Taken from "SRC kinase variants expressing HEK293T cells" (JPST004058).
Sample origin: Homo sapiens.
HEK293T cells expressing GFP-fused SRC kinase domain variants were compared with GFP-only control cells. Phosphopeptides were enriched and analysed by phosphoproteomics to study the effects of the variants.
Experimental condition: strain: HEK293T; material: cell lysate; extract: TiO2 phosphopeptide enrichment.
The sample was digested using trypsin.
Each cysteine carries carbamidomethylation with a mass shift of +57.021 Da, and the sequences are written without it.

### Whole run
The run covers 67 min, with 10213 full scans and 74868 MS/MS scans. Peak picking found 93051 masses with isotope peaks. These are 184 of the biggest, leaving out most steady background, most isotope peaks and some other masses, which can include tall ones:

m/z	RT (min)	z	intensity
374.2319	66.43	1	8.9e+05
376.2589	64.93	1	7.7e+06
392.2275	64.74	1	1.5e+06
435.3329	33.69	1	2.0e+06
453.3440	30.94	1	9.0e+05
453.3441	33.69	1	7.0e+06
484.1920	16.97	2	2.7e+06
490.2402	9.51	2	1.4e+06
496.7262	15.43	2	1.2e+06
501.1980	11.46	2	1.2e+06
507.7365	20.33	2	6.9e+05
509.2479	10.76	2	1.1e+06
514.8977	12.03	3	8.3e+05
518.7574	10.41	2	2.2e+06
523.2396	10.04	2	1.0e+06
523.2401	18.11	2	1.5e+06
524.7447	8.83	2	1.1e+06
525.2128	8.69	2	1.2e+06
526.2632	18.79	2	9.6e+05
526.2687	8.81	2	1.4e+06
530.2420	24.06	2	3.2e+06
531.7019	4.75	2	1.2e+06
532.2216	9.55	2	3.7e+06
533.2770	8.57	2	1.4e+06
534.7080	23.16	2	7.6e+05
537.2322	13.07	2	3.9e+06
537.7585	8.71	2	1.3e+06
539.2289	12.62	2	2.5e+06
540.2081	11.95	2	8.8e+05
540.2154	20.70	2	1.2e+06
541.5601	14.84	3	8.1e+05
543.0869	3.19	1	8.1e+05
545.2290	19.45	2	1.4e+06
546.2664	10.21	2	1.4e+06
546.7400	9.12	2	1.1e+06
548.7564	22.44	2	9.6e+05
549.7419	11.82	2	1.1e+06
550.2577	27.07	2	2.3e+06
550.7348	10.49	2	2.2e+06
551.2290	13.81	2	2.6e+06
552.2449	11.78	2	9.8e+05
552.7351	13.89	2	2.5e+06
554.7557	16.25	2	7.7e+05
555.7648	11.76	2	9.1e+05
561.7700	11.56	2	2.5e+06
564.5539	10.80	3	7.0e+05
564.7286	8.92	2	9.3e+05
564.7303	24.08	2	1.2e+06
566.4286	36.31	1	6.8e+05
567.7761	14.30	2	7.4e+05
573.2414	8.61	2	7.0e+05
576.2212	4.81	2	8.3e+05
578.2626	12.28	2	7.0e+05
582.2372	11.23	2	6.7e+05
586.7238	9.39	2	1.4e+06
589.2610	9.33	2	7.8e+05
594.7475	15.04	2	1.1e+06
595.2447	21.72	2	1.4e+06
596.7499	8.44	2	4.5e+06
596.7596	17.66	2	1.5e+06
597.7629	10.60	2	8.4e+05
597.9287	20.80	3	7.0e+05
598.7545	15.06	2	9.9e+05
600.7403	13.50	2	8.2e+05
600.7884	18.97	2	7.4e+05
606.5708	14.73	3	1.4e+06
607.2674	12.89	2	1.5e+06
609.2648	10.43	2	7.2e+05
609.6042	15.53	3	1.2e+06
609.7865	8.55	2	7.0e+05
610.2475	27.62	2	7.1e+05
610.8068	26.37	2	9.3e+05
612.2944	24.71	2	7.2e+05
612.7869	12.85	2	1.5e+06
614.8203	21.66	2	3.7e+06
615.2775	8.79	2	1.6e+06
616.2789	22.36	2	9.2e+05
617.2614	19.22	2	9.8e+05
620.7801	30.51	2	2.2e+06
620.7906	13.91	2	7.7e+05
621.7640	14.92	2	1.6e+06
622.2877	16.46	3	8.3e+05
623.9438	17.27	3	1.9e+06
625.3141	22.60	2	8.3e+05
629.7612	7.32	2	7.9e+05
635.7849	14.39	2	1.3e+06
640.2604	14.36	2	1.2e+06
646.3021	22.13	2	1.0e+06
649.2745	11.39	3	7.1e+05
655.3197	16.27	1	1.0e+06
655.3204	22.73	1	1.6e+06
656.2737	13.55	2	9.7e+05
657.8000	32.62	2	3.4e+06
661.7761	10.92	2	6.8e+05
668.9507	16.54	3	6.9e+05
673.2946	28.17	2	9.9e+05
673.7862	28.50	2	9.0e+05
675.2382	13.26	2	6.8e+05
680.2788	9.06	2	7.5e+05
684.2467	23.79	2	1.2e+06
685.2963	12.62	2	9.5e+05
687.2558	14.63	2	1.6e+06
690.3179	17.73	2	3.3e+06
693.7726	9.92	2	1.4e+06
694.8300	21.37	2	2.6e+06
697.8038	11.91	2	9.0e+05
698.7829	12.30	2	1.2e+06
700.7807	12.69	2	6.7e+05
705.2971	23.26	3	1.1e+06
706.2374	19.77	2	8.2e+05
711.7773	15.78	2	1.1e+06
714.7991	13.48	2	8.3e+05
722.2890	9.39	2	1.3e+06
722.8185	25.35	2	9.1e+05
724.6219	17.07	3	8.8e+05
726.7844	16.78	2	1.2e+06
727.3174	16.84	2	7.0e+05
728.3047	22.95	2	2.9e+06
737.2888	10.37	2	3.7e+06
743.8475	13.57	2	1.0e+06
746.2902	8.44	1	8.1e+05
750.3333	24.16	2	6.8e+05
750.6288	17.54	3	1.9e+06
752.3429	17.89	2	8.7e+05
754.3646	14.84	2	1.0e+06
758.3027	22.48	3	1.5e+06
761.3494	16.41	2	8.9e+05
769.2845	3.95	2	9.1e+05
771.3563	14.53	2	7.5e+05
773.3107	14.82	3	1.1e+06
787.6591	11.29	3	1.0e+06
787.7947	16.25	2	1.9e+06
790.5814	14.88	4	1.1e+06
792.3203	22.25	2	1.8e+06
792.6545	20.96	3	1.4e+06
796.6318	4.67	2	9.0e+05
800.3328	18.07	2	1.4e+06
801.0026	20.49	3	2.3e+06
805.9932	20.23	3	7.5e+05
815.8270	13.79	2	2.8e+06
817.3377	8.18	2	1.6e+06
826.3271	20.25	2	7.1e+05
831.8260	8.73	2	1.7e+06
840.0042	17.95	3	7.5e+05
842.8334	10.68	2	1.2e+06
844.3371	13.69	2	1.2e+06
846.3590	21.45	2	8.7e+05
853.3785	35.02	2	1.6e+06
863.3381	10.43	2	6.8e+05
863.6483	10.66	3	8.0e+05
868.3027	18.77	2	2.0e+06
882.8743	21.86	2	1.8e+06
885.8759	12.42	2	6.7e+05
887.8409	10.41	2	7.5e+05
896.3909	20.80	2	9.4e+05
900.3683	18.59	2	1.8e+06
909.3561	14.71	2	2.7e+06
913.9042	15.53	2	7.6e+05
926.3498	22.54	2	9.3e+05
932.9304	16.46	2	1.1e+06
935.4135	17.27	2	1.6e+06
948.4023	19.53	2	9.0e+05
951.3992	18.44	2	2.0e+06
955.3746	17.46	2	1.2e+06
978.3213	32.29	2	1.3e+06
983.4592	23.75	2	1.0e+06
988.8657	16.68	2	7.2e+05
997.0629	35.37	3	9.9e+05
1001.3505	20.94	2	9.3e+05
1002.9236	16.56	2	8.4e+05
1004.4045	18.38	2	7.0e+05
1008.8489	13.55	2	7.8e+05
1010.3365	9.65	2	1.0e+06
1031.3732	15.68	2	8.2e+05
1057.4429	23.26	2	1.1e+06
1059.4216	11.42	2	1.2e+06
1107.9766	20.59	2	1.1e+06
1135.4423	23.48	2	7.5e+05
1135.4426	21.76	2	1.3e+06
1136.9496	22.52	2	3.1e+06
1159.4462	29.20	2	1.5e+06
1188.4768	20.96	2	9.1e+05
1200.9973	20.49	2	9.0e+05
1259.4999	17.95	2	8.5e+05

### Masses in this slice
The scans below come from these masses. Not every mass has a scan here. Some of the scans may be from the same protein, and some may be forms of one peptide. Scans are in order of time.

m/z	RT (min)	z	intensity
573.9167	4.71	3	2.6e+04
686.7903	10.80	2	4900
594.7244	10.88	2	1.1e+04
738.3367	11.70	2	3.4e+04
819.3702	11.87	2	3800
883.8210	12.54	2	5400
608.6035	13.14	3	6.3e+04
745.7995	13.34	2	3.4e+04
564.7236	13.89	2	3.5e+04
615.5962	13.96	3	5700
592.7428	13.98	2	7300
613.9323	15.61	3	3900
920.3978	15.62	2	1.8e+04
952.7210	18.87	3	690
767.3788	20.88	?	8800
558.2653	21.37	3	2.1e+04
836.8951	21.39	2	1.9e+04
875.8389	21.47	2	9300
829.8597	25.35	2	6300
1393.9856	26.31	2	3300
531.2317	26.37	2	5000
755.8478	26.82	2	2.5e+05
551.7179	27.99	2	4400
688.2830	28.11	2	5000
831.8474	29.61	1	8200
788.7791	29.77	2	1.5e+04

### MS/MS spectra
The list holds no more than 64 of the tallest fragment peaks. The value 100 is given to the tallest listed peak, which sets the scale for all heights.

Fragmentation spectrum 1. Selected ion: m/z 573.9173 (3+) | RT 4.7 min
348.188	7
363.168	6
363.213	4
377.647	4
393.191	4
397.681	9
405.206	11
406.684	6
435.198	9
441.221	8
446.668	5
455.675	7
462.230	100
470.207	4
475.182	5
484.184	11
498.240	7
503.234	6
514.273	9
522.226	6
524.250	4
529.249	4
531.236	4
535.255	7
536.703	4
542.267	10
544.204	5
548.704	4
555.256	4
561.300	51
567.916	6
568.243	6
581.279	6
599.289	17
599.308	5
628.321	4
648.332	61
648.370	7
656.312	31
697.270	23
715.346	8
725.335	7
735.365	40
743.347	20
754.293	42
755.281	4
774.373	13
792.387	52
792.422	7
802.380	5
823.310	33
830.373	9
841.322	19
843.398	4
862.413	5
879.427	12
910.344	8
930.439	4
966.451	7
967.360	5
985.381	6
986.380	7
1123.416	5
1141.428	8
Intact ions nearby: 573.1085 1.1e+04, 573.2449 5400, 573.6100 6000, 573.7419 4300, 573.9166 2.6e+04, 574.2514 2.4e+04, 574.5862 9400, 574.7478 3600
Annotation: 348.188 is y4, 405.206 is y5, 462.230 is y6, 561.300 is y7, 648.332 is y8, 735.365 is y9, 792.387 is y10, 879.427 is y11, 966.451 is y12, 697.270 is b6, 754.293 is b7, 377.647 is b7++, 841.322 is b8, 985.381 is b10, 536.703 is b11++, 774.373 is y10-H2O, 503.234 is y13-H2O++, 441.221 is b4-H3PO4, 542.267 is b5-H3PO4, 599.289 is b6-H3PO4, 656.312 is b7-H3PO4, 743.347 is b8-H3PO4, 823.310 is b8-H2O, 830.373 is b9-H3PO4, 910.344 is b9-H2O, 455.675 is b9-H2O++, 967.360 is b10-H2O, 484.184 is b10-H2O++, 1141.428 is b12-H2O, 531.236 is b12-H3PO4++, 567.916 is prec-H2O+++, 568.243 is prec-NH3+++, 986.380 is b10 M+1
Sequence: RTNS[+79.9663]TGGSSGSSVGGGSGK
Confidence: likely
Also possible: RT[+79.9663]NSTGGSSGSSVGGGSGK (long shot); RTNST[+79.9663]GGSSGSSVGGGSGK (long shot)

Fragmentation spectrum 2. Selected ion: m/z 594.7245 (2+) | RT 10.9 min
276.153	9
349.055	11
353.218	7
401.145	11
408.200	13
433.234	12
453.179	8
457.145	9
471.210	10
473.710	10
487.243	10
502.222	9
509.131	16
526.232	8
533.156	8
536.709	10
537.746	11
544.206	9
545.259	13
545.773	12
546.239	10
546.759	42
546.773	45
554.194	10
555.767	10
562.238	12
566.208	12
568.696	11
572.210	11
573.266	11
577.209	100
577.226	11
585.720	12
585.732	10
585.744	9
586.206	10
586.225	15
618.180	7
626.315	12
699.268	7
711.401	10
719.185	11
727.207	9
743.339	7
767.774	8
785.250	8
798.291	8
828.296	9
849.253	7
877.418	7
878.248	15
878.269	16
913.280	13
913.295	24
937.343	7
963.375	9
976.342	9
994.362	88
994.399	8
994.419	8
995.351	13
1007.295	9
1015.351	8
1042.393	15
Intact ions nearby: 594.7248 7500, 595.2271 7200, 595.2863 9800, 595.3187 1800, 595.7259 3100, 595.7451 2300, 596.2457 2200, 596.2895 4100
Annotation: 276.153 is y2, 937.343 is y7, 994.362 is y8, 566.208 is y9++, 913.295 is b8, 457.145 is b8++, 976.342 is y8-H2O, 585.720 is prec-H2O++, 586.206 is prec-NH3++
Sequence: GHGTY[+79.9663]MGEEK
Confidence: very likely

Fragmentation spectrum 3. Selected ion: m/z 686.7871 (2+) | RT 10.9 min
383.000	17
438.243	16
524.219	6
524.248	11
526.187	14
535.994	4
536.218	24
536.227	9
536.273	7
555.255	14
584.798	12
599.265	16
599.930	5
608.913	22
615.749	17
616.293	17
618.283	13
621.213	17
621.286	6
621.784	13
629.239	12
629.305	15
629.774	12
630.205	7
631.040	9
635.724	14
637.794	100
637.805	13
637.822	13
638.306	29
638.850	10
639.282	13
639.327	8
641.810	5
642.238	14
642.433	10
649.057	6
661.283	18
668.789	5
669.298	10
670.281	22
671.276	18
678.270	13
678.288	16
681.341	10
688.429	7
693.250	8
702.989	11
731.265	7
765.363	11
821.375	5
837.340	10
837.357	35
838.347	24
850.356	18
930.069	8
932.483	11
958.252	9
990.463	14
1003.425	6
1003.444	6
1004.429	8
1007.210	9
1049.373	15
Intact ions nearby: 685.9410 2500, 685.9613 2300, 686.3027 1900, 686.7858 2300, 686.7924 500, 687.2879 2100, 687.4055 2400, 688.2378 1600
Annotation: 536.227 is y4, 524.219 is b4, 837.357 is b7, 438.243 is y4-H3PO4, 731.265 is y6-NH3, 1003.444 is y9-H3PO4, 1003.425 is b9-H3PO4, 637.794 is prec-H3PO4++, 678.270 is prec-NH3++, 1004.429 is b9-H3PO4 M+1
Sequence: DRHDTPDPS[+79.9663]PR
Confidence: very likely

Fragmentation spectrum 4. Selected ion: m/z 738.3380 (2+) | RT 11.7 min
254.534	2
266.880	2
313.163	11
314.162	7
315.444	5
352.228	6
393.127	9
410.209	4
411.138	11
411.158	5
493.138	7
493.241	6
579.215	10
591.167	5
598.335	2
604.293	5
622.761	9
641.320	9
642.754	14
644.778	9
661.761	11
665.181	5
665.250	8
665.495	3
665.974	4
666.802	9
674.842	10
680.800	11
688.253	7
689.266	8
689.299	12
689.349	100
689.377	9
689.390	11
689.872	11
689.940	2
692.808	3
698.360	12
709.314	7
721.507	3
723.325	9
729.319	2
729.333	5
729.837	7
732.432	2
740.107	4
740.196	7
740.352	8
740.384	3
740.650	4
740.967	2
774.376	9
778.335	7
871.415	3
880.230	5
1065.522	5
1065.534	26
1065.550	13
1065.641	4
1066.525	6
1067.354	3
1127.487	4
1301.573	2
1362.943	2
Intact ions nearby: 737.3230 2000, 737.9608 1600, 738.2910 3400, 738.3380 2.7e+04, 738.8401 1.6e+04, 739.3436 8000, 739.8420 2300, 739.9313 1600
Annotation: 493.241 is y5, 774.376 is y8, 871.415 is y9, 1065.534 is y11, 411.138 is b3, 1127.487 is b11, 1301.573 is b13, 313.163 is b3-H3PO4, 393.127 is b3-H2O, 410.209 is b4-H3PO4, 642.754 is b13-NH3++, 689.349 is prec-H3PO4++, 729.333 is prec-H2O++, 729.837 is prec-NH3++
Sequence: RSS[+79.9663]PPPPPSGSSSR
Confidence: very likely
Also possible: RS[+79.9663]SPPPPPSGSSSR (long shot)

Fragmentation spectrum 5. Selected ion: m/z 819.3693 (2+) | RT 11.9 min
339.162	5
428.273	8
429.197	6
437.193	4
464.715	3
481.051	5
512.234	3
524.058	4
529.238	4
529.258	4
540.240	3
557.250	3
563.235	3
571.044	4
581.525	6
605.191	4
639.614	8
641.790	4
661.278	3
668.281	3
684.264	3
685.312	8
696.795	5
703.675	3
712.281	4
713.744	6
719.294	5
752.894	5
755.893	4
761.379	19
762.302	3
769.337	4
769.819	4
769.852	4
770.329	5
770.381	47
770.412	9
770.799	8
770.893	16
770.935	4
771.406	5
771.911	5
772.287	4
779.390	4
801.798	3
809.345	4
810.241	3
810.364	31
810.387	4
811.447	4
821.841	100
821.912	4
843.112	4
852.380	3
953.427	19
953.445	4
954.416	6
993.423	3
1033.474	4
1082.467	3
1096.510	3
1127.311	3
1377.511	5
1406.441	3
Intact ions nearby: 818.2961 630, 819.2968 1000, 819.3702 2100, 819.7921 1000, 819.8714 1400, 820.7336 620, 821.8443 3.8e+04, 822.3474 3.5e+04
Annotation: 428.273 is y3, 769.337 is y6, 953.427 is y8, 557.250 is b5, 685.312 is b6, 696.795 is y12-NH3++, 339.162 is b3-H2O, 540.240 is b5-NH3, 668.281 is b6-NH3, 852.380 is b8-NH3, 529.258 is a5, 770.381 is prec-H3PO4++, 810.364 is prec-H2O++
Sequence: EVQAEQPSSSS[+79.9663]PRR
Confidence: likely
Also possible: EVQAEQPSSS[+79.9663]SPRR (long shot); EVQAEQPSS[+79.9663]SSPRR (long shot)

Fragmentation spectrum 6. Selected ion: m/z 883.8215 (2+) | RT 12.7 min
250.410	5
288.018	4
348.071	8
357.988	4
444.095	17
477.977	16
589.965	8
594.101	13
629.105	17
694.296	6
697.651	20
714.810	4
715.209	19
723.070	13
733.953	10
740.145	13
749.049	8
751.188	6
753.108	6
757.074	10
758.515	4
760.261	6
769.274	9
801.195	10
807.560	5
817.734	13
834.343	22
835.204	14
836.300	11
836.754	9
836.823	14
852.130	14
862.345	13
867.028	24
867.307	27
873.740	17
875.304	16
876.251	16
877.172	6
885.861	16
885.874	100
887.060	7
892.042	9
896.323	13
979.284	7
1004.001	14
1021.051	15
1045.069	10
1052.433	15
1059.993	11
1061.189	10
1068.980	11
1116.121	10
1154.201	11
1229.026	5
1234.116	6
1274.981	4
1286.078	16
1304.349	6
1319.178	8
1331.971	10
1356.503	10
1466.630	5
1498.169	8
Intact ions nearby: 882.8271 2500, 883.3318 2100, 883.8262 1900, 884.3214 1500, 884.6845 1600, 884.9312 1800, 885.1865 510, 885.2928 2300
Annotation: 896.323 is y7, 1052.433 is y8, 715.209 is b6, 875.304 is prec-NH3++
Sequence: NQGGY[+79.9663]DRYSGGNY[+79.9663]R
Confidence: long shot
Also possible: NQGGY[+79.9663]DRY[+79.9663]SGGNYR (long shot)

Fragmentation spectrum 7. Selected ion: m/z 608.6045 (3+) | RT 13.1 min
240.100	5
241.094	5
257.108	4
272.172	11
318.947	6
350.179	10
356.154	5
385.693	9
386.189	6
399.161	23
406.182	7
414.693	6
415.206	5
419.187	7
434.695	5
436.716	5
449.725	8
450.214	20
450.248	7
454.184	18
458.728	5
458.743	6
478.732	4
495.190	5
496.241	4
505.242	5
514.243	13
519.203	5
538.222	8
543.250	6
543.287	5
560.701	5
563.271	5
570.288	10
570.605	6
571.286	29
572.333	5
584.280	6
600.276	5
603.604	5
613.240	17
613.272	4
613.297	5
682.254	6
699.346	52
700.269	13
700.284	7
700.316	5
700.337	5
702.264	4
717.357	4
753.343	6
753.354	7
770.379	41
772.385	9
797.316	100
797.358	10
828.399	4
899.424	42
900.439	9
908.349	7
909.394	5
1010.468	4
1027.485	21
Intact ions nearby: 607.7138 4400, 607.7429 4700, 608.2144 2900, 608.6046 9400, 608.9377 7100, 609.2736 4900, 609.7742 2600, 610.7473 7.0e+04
Annotation: 272.172 is y2, 613.240 is y5, 700.269 is y6, 797.316 is y7, 399.161 is y7++, 571.286 is b5, 699.346 is b6, 350.179 is b6++, 770.379 is b7, 385.693 is b7++, 899.424 is b8, 450.214 is b8++, 1027.485 is b9, 514.243 is b9++, 682.254 is y6-H2O, 908.349 is y8-NH3, 454.184 is y8-H2O++, 478.732 is y9-H3PO4++, 519.203 is y9-NH3++, 753.354 is b7-NH3, 1010.468 is b9-NH3, 505.242 is b9-H2O++, 543.287 is a5
Sequence: ADREVQAEQPSSSS[+79.9663]PR
Confidence: likely
Also possible: ADREVQAEQPSSS[+79.9663]SPR (long shot); ADREVQAEQPSS[+79.9663]SSPR (long shot)

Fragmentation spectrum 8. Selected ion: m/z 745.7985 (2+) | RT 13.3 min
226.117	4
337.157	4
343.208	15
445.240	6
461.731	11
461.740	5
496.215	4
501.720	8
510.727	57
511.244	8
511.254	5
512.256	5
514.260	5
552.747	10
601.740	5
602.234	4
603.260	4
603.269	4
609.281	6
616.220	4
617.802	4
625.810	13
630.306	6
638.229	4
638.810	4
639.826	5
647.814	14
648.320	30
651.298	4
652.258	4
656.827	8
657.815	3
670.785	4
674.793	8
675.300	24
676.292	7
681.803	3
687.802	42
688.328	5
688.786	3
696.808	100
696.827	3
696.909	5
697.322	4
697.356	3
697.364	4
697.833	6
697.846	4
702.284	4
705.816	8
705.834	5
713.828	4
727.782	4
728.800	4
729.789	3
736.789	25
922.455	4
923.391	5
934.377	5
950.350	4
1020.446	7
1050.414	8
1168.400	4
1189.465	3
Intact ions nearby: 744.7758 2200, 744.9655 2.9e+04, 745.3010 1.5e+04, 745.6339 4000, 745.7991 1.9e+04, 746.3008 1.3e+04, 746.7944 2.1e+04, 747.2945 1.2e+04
Annotation: 343.208 is y3, 923.391 is y7, 1020.446 is y8, 510.727 is y8++, 702.284 is y11++, 922.455 is y8-H3PO4, 461.740 is y8-H3PO4++, 501.720 is y8-H2O++, 512.256 is y9-H3PO4++, 603.260 is y10-NH3++, 1050.414 is b9-H3PO4, 696.808 is prec-H3PO4++, 736.789 is prec-H2O++, 511.244 is PPRC internal
Sequence: ST[+79.9663]TTPPRCS[+79.9663]PAR
Confidence: long shot
Also possible: S[+79.9663]TTTPPRCS[+79.9663]PAR (long shot); STT[+79.9663]TPPRCS[+79.9663]PAR (long shot); STTT[+79.9663]PPRCS[+79.9663]PAR (long shot)

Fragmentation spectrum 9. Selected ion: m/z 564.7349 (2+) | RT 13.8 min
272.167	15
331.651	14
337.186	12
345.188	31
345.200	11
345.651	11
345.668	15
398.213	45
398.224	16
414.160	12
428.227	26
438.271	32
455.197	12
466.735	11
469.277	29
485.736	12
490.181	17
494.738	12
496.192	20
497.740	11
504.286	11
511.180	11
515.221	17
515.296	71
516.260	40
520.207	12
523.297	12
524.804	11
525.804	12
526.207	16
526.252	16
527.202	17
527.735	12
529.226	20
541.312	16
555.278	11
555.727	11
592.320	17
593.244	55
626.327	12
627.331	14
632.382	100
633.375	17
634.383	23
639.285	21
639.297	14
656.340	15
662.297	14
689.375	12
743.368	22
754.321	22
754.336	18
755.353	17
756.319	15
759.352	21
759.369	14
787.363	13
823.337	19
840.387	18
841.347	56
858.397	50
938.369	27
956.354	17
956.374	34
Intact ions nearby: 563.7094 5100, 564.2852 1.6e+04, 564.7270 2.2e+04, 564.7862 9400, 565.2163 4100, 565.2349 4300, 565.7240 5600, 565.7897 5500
Annotation: 272.167 is y2, 526.207 is y4, 639.285 is y5, 754.321 is y6, 841.347 is y7, 956.374 is y8, 490.181 is b5, 428.227 is y4-H3PO4, 541.312 is y5-H3PO4, 656.340 is y6-H3PO4, 743.368 is y7-H3PO4, 823.337 is y7-H2O, 858.397 is y8-H3PO4, 938.369 is y8-H2O, 520.207 is y9-H2O++, 555.727 is prec-H2O++
Sequence: ATDSDLSS[+79.9663]PR
Confidence: very likely
Also possible: ATDSDLS[+79.9663]SPR (long shot)

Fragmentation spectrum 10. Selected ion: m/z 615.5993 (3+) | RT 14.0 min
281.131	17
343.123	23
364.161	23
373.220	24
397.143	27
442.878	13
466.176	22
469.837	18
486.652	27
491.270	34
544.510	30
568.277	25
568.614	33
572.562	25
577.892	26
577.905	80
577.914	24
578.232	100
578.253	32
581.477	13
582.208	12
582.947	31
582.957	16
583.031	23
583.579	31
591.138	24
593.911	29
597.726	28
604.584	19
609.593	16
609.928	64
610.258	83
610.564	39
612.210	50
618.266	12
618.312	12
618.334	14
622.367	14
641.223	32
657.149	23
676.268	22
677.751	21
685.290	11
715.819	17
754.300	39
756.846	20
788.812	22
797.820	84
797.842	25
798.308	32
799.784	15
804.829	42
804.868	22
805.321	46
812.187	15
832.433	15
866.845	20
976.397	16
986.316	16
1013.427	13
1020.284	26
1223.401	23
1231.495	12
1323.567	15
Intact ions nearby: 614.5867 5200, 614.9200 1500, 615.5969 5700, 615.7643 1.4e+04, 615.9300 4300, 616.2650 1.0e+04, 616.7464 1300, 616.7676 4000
Annotation: 364.161 is y3, 754.300 is y6, 1223.401 is y9, 612.210 is y9++, 676.268 is y10++, 797.820 is y13++, 577.905 is y14+++, 622.367 is b6, 788.812 is y13-H2O++, 582.947 is prec-H3PO4+++, 609.593 is prec-H2O+++, 609.928 is prec-NH3+++, 610.258 is prec-NH3+++ M+1
Sequence: IHSGVKPY[+79.9663]ECTECGK
Confidence: very likely

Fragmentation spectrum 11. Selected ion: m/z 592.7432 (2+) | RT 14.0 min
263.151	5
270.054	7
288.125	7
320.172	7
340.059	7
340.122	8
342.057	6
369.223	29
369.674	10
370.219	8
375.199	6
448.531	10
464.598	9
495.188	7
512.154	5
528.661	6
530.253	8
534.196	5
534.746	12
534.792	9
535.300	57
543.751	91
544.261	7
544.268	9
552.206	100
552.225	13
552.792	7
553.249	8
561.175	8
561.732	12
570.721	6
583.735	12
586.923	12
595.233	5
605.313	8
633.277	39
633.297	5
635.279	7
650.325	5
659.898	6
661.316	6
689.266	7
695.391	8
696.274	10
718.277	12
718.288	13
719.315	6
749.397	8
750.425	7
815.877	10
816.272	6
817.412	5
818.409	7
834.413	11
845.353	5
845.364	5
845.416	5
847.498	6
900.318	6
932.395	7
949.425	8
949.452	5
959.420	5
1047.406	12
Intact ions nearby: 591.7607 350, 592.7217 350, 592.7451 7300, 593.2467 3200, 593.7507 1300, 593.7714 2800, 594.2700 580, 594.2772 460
Annotation: 369.223 is y3, 633.277 is y5, 845.353 is y7, 932.395 is y8, 1047.406 is y9, 340.122 is b3, 552.206 is b5, 816.272 is b7, 535.300 is y5-H3PO4, 650.325 is y6-H3PO4, 834.413 is y8-H3PO4, 949.425 is y9-H3PO4, 534.196 is b5-H2O, 718.277 is b7-H3PO4, 543.751 is prec-H3PO4++, 583.735 is prec-H2O++
Sequence: HDSPDPS[+79.9663]PPR
Confidence: near certain

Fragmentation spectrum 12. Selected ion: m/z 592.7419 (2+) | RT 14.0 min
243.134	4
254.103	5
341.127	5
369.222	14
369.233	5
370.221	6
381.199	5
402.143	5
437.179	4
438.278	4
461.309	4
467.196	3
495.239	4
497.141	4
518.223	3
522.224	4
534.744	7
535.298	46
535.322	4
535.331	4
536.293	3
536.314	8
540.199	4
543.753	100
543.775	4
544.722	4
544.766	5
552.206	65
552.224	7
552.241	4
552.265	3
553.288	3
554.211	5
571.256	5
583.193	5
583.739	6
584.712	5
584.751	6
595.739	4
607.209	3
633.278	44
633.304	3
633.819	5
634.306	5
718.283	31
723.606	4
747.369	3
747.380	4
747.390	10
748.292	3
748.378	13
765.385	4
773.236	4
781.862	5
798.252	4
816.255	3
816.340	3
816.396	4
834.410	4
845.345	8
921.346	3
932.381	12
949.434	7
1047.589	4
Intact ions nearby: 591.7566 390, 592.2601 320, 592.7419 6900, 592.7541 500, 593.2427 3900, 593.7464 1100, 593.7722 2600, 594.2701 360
Same precursor as scan 11 and at about the same time. Shared peaks include scan 11's b5, b7, y3, y5, y7 and y8.
Annotation: 369.222 is y3, 633.278 is y5, 748.292 is y6, 845.345 is y7, 932.381 is y8, 437.179 is b4, 552.206 is b5, 816.255 is b7, 535.298 is y5-H3PO4, 747.380 is y7-H3PO4, 834.410 is y8-H3PO4, 949.434 is y9-H3PO4, 718.283 is b7-H3PO4, 798.252 is b7-H2O, 543.753 is prec-H3PO4++, 583.739 is prec-H2O++
Sequence: HDSPDPS[+79.9663]PPR
Confidence: near certain

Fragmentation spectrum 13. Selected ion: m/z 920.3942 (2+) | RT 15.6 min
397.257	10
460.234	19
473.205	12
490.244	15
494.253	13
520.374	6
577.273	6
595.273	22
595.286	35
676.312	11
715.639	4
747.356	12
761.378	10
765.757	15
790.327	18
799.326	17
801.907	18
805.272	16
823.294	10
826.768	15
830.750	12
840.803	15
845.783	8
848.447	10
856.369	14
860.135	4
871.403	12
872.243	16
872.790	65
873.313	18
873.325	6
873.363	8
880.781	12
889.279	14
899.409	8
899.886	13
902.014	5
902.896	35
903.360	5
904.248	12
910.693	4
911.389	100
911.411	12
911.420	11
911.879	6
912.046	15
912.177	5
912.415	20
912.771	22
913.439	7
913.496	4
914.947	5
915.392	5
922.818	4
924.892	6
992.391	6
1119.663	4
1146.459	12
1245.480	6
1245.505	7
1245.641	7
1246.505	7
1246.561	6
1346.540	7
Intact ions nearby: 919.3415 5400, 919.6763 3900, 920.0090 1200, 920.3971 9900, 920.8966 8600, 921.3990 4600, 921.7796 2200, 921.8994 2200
Annotation: 460.234 is y4, 676.312 is y6, 747.356 is y7, 1245.505 is y11, 1346.540 is y12, 799.326 is y14++, 595.286 is b5, 992.391 is b8, 790.327 is y14-H2O++, 577.273 is b5-H2O, 1146.459 is b10-H2O, 871.403 is prec-H3PO4++, 911.389 is prec-H2O++, 911.879 is prec-NH3++, 1246.505 is y11 M+1
Sequence: ELHNTPY[+79.9663]GTASEPSEK
Confidence: very likely

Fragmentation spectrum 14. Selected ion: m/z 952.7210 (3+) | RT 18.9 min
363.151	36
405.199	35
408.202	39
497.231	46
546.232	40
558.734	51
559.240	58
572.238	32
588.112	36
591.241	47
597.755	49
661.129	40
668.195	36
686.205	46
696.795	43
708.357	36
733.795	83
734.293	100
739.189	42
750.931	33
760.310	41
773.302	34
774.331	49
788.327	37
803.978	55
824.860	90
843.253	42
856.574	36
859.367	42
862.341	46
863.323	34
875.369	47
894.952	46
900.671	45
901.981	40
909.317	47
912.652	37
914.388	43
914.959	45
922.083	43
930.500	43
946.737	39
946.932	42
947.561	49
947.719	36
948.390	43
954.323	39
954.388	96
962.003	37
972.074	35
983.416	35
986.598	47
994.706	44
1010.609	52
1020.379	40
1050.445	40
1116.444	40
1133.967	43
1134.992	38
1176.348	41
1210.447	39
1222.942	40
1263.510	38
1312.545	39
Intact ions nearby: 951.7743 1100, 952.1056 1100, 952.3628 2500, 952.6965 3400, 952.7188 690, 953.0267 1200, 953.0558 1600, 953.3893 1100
Annotation: 408.202 is y4, 1133.967 is y21++, 1263.510 is b11, 788.327 is y15-H2O++, 1116.444 is b10-H2O
Sequence: ENM[+15.9949]AQESSIQEQGVTSNTS[+79.9663]DSESSSK
Confidence: long shot
Also possible: ENM[+15.9949]AQESSIQEQGVTS[+79.9663]NTSDSESSSK (long shot); ENM[+15.9949]AQESSIQEQGVTSNT[+79.9663]SDSESSSK (long shot); ENM[+15.9949]AQESSIQEQGVTSNTSDS[+79.9663]ESSSK (long shot)

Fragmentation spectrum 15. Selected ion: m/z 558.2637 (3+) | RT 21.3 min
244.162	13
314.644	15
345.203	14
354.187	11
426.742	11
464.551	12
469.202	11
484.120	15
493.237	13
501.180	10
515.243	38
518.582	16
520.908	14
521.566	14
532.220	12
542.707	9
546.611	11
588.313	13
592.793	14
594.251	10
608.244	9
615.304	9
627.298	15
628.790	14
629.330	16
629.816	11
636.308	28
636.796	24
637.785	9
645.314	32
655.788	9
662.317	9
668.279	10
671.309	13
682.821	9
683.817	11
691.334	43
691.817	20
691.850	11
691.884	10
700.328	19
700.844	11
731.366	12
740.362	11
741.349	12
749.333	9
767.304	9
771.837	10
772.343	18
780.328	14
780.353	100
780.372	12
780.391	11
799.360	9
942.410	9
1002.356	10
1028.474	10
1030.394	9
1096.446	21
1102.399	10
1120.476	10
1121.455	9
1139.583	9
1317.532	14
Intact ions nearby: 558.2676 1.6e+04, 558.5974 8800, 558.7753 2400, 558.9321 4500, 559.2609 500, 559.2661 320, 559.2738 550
Annotation: 244.162 is y2, 1028.474 is y8, 592.793 is y9++, 636.308 is y10++, 700.328 is y11++, 780.353 is y12++, 645.314 is b5, 608.244 is b9++, 691.334 is y11-H2O++, 691.817 is y11-NH3++, 771.837 is y12-NH3++, 627.298 is b5-H2O, 314.644 is b5-NH3++, 1096.446 is b8-H2O, 655.788 is b10-H2O++, 772.343 is y12-NH3++ M+1
Sequence: LCQSRPY[+79.9663]ETITPK
Confidence: very likely

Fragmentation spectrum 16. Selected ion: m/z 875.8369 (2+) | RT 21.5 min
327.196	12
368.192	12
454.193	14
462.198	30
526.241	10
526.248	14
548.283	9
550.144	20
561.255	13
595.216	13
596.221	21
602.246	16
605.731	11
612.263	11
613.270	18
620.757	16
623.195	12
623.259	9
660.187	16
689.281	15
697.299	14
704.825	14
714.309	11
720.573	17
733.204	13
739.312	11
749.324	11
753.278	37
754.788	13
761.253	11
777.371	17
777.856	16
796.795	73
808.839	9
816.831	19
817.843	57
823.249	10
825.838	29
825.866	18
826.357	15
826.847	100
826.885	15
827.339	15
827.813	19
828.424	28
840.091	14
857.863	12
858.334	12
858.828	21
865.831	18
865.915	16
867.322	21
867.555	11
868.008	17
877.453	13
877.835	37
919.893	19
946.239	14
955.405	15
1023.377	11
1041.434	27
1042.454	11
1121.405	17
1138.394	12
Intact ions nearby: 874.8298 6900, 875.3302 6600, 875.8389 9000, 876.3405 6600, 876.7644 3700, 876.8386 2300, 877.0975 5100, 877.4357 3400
Annotation: 526.241 is y4, 613.270 is y5, 1041.434 is y9, 753.278 is y13++, 796.795 is y14++, 1023.377 is b10, 1138.394 is b11, 612.263 is b7-H3PO4, 826.847 is prec-H3PO4++, 867.322 is prec-NH3++
Sequence: ASSPAES[+79.9663]SPEDSGYMR
Confidence: toss-up
Also possible: ASSPAESS[+79.9663]PEDSGYMR (long shot)

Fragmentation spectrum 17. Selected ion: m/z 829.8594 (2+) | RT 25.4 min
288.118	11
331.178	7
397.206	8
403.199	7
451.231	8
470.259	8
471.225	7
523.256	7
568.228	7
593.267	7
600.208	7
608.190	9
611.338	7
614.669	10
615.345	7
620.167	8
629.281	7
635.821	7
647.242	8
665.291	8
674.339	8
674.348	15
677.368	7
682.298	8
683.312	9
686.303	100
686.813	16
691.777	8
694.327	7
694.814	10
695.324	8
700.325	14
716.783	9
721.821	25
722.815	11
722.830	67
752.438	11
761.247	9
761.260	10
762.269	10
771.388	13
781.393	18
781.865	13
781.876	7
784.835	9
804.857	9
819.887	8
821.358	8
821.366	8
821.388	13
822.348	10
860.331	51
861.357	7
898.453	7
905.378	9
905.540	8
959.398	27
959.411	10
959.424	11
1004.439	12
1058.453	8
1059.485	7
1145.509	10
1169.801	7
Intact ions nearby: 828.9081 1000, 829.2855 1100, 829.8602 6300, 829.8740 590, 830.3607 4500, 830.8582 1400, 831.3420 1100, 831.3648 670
Annotation: 403.199 is y3, 761.260 is y5, 860.331 is y6, 959.398 is y7, 1058.453 is y8, 1145.509 is y9, 686.303 is y11++, 721.821 is y12++, 288.118 is b3, 700.325 is b7, 898.453 is b9, 682.298 is b7-H2O, 821.358 is prec-NH3++, 611.338 is PESVVV internal
Sequence: SEAPESVVVDY[+79.9663]NNR
Confidence: near certain

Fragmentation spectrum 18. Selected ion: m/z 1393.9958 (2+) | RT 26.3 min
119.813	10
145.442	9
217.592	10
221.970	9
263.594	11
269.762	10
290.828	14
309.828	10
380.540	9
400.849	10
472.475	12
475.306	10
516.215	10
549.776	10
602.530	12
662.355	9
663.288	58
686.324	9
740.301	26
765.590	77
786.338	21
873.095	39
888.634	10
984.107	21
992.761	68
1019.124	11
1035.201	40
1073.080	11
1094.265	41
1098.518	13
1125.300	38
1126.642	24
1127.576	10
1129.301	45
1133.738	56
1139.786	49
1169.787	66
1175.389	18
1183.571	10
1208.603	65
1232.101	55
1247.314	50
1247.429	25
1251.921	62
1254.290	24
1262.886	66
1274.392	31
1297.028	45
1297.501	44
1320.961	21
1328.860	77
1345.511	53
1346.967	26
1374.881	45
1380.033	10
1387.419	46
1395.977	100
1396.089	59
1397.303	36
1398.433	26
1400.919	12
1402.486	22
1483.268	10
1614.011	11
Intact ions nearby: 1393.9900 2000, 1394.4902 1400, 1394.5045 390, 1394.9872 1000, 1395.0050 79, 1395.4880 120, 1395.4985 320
Annotation: -
Sequence: unassigned

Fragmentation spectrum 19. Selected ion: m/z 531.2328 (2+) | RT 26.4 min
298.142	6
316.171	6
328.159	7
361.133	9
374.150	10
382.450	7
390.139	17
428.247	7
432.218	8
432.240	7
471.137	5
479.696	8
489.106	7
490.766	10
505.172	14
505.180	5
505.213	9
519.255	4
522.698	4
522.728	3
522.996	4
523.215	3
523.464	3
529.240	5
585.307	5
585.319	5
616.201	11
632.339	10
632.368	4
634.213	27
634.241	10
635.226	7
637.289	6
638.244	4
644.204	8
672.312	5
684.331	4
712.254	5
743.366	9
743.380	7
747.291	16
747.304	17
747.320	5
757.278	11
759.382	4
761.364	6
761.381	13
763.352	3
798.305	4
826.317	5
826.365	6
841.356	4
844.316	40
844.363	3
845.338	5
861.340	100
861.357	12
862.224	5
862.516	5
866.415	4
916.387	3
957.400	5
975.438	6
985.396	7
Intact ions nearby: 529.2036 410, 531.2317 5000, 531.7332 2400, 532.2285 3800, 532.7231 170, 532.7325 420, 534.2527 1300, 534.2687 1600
Annotation: 390.139 is y2, 505.172 is y3, 634.213 is y4, 747.291 is y5, 374.150 is y5++, 861.340 is y6, 428.247 is b4, 672.312 is b6, 616.201 is y4-H2O, 844.316 is y6-NH3, 957.400 is y7-NH3, 298.142 is b3-NH3, 522.728 is prec-NH3++
Sequence: SLNLEDY[+79.9663]K
Confidence: near certain

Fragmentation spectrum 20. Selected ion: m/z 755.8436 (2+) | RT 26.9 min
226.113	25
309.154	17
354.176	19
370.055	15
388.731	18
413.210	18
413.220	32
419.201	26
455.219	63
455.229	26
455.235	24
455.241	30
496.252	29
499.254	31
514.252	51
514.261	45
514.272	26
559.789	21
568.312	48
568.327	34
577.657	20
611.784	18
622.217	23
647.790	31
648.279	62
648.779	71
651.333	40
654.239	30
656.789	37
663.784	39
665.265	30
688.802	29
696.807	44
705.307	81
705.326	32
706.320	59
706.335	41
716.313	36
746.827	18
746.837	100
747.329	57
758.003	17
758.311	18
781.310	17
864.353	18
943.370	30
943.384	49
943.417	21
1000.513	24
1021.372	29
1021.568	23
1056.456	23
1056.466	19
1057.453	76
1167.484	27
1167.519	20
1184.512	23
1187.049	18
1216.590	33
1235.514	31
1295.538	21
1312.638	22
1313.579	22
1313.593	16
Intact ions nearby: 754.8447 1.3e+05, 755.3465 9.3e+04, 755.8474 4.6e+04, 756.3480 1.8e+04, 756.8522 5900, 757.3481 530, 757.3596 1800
Annotation: 413.210 is y3, 514.261 is y4, 943.370 is y6, 1056.456 is y7, 1184.512 is y8, 656.789 is y9++, 705.326 is y10++, 455.229 is b4, 568.312 is b5, 1235.514 is b9, 496.252 is y4-H2O, 1167.484 is y8-NH3, 1295.538 is y9-NH3, 647.790 is y9-H2O++, 648.279 is y9-NH3++, 696.807 is y10-NH3++, 309.154 is b3-H2O, 746.837 is prec-H2O++, 747.329 is prec-NH3++, 354.176 is PQQ internal, 648.779 is y9-NH3++ M+1
Sequence: TPQQLWY[+79.9663]THEK
Confidence: near certain

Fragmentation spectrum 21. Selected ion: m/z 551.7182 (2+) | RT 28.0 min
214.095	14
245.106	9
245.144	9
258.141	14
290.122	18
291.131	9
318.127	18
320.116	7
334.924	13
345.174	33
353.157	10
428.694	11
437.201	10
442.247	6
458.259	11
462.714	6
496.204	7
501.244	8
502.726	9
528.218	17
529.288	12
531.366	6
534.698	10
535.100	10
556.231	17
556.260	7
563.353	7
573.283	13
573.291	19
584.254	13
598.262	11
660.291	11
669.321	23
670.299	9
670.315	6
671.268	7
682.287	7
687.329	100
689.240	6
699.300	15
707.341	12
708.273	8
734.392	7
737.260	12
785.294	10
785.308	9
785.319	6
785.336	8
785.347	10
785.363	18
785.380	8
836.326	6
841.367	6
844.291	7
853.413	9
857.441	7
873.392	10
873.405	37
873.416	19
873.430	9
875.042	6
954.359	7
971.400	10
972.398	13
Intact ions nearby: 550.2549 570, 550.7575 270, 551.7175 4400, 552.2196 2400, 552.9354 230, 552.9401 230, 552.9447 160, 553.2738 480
Annotation: 556.231 is y4, 671.268 is y5, 785.308 is y6, 971.400 is y7, 318.127 is b2, 660.291 is b5, 258.141 is y2-H2O, 345.174 is y3-H3PO4, 458.259 is y4-H3PO4, 573.291 is y5-H3PO4, 687.329 is y6-H3PO4, 873.405 is y7-H3PO4, 954.359 is y7-NH3, 437.201 is y7-H3PO4++, 502.726 is prec-H3PO4++
Sequence: MWNDLS[+79.9663]EK
Confidence: near certain

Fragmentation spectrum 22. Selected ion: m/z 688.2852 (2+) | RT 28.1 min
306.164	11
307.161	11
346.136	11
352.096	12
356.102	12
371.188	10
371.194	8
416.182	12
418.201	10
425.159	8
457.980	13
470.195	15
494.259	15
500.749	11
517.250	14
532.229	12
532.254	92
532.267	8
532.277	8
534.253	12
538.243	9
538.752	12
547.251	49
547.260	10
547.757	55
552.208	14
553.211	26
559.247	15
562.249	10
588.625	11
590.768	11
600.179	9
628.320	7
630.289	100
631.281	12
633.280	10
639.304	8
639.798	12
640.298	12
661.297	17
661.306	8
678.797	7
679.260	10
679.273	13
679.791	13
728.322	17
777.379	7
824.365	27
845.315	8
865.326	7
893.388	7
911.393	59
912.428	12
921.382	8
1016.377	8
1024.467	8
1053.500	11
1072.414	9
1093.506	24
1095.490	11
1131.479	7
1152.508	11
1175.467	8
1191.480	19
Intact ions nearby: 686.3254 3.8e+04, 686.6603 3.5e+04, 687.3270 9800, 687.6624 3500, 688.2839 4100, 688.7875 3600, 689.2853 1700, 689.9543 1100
Annotation: 306.164 is y2, 532.254 is y4, 661.297 is y5, 824.365 is y6, 911.393 is y7, 1024.467 is y8, 1191.480 is y9, 352.096 is b3, 552.208 is b5, 893.388 is y7-H2O, 1093.506 is y9-H3PO4, 547.251 is y9-H3PO4++, 590.768 is y10-H3PO4++, 639.304 is prec-H3PO4++, 679.273 is prec-H2O++, 547.757 is y9-H3PO4++ M+1
Sequence: PSS[+79.9663]LSYEPEMR
Confidence: very likely

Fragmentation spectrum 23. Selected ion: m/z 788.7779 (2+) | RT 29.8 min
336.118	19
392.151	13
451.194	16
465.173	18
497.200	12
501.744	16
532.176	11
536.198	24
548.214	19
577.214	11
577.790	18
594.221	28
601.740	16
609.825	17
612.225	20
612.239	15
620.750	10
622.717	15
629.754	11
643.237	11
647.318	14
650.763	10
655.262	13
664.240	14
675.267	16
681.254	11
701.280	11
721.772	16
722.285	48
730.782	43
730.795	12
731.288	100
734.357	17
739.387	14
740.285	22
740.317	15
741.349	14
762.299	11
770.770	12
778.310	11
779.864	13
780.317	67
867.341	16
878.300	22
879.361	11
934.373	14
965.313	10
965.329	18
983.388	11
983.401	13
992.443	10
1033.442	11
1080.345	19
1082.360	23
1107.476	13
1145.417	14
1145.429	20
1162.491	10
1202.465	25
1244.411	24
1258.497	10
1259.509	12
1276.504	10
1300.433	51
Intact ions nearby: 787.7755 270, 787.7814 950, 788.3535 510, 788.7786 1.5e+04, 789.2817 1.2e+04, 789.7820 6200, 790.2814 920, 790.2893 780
Annotation: 701.280 is y6, 965.329 is y8, 1080.345 is y9, 1300.433 is y11, 497.200 is b4, 612.225 is b5, 780.317 is y7-H2O, 867.341 is y8-H3PO4, 1145.429 is y10-H3PO4, 1202.465 is y11-H3PO4, 601.740 is y11-H3PO4++, 675.267 is y12-H3PO4++, 594.221 is b5-H2O, 681.254 is b6-H3PO4, 778.310 is b7-H3PO4, 1258.497 is b11-H3PO4, 629.754 is b11-H3PO4++, 336.118 is GYD internal, 1259.509 is b11-H3PO4 M+1
Sequence: EFGYDS[+79.9663]PHDLDSD
Confidence: toss-up
Also possible: EFGYDSPHDLDS[+79.9663]D (toss-up)

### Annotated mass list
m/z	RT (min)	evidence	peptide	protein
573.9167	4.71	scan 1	RTNS[+79.9663]TGGSSGSSVGGGSGK (site uncertain)	ERC1
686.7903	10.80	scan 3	DRHDTPDPS[+79.9663]PR	BUD13
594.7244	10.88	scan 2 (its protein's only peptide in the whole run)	GHGTY[+79.9663]MGEEK	EXOSC2 (rests on one peptide)
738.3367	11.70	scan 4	RSS[+79.9663]PPPPPSGSSSR (site uncertain)	ZNF318
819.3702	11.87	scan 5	EVQAEQPSSSS[+79.9663]PRR (site uncertain)	RBMX2
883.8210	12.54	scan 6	NQGGY[+79.9663]DRYSGGNY[+79.9663]R (only a guess)	RBM3, if the peptide is right
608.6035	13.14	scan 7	ADREVQAEQPSSSS[+79.9663]PR (site uncertain)	RBMX2
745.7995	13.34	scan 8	ST[+79.9663]TTPPRCS[+79.9663]PAR (site uncertain)	SRCAP
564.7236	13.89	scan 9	ATDSDLSS[+79.9663]PR (site uncertain)	BUD13
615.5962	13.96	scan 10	IHSGVKPY[+79.9663]ECTECGK	ZNF805 (or a close relative)
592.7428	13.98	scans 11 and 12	HDSPDPS[+79.9663]PPR	BUD13
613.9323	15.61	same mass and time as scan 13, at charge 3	ELHNTPY[+79.9663]GTASEPSEK	KCTD5
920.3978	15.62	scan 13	ELHNTPY[+79.9663]GTASEPSEK	KCTD5
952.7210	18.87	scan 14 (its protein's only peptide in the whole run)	ENM[+15.9949]AQESSIQEQGVTSNTS[+79.9663]DSESSSK (only a guess)	DLG3 (or a close relative), if the peptide is right (rests on one peptide)
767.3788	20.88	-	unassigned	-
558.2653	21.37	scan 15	LCQSRPY[+79.9663]ETITPK	ZNF318
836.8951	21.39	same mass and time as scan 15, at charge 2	LCQSRPY[+79.9663]ETITPK	ZNF318
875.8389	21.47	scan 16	ASSPAES[+79.9663]SPEDSGYMR (site uncertain)	IRS2
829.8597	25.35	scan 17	SEAPESVVVDY[+79.9663]NNR	ZBTB10
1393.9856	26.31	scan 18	unassigned	-
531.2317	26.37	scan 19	SLNLEDY[+79.9663]K	RTF1
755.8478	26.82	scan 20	TPQQLWY[+79.9663]THEK	UBTF
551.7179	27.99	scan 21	MWNDLS[+79.9663]EK	UBTF
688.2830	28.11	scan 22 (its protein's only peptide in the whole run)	PSS[+79.9663]LSYEPEMR	WDFY3 (rests on one peptide)
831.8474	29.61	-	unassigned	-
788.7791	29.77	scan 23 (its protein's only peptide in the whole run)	EFGYDS[+79.9663]PHDLDSD (site uncertain)	SLC7A6OS (rests on one peptide)

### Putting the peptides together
- Scans 3, 9, 11 and 12: 3 peptides of BUD13 homolog (BUD13, Q9BRD0). These scans cover residues 143-153, 195-204 and 351-360 of its 619 residues.
- Scans 4 and 15: 2 peptides of Zinc finger protein 318 (ZNF318, Q5VUA4). These scans cover residues 38-51 and 1680-1692 of its 2279 residues.
- Scans 5 and 7: 2 peptides of RNA-binding motif protein, X-linked 2 (RBMX2, Q9Y388). These scans cover residues 175-191 of its 322 residues.
- Scans 20 and 21: 2 peptides of Nucleolar transcription factor 1 (UBTF, P17480). These scans cover residues 201-211 and 444-451 of its 764 residues.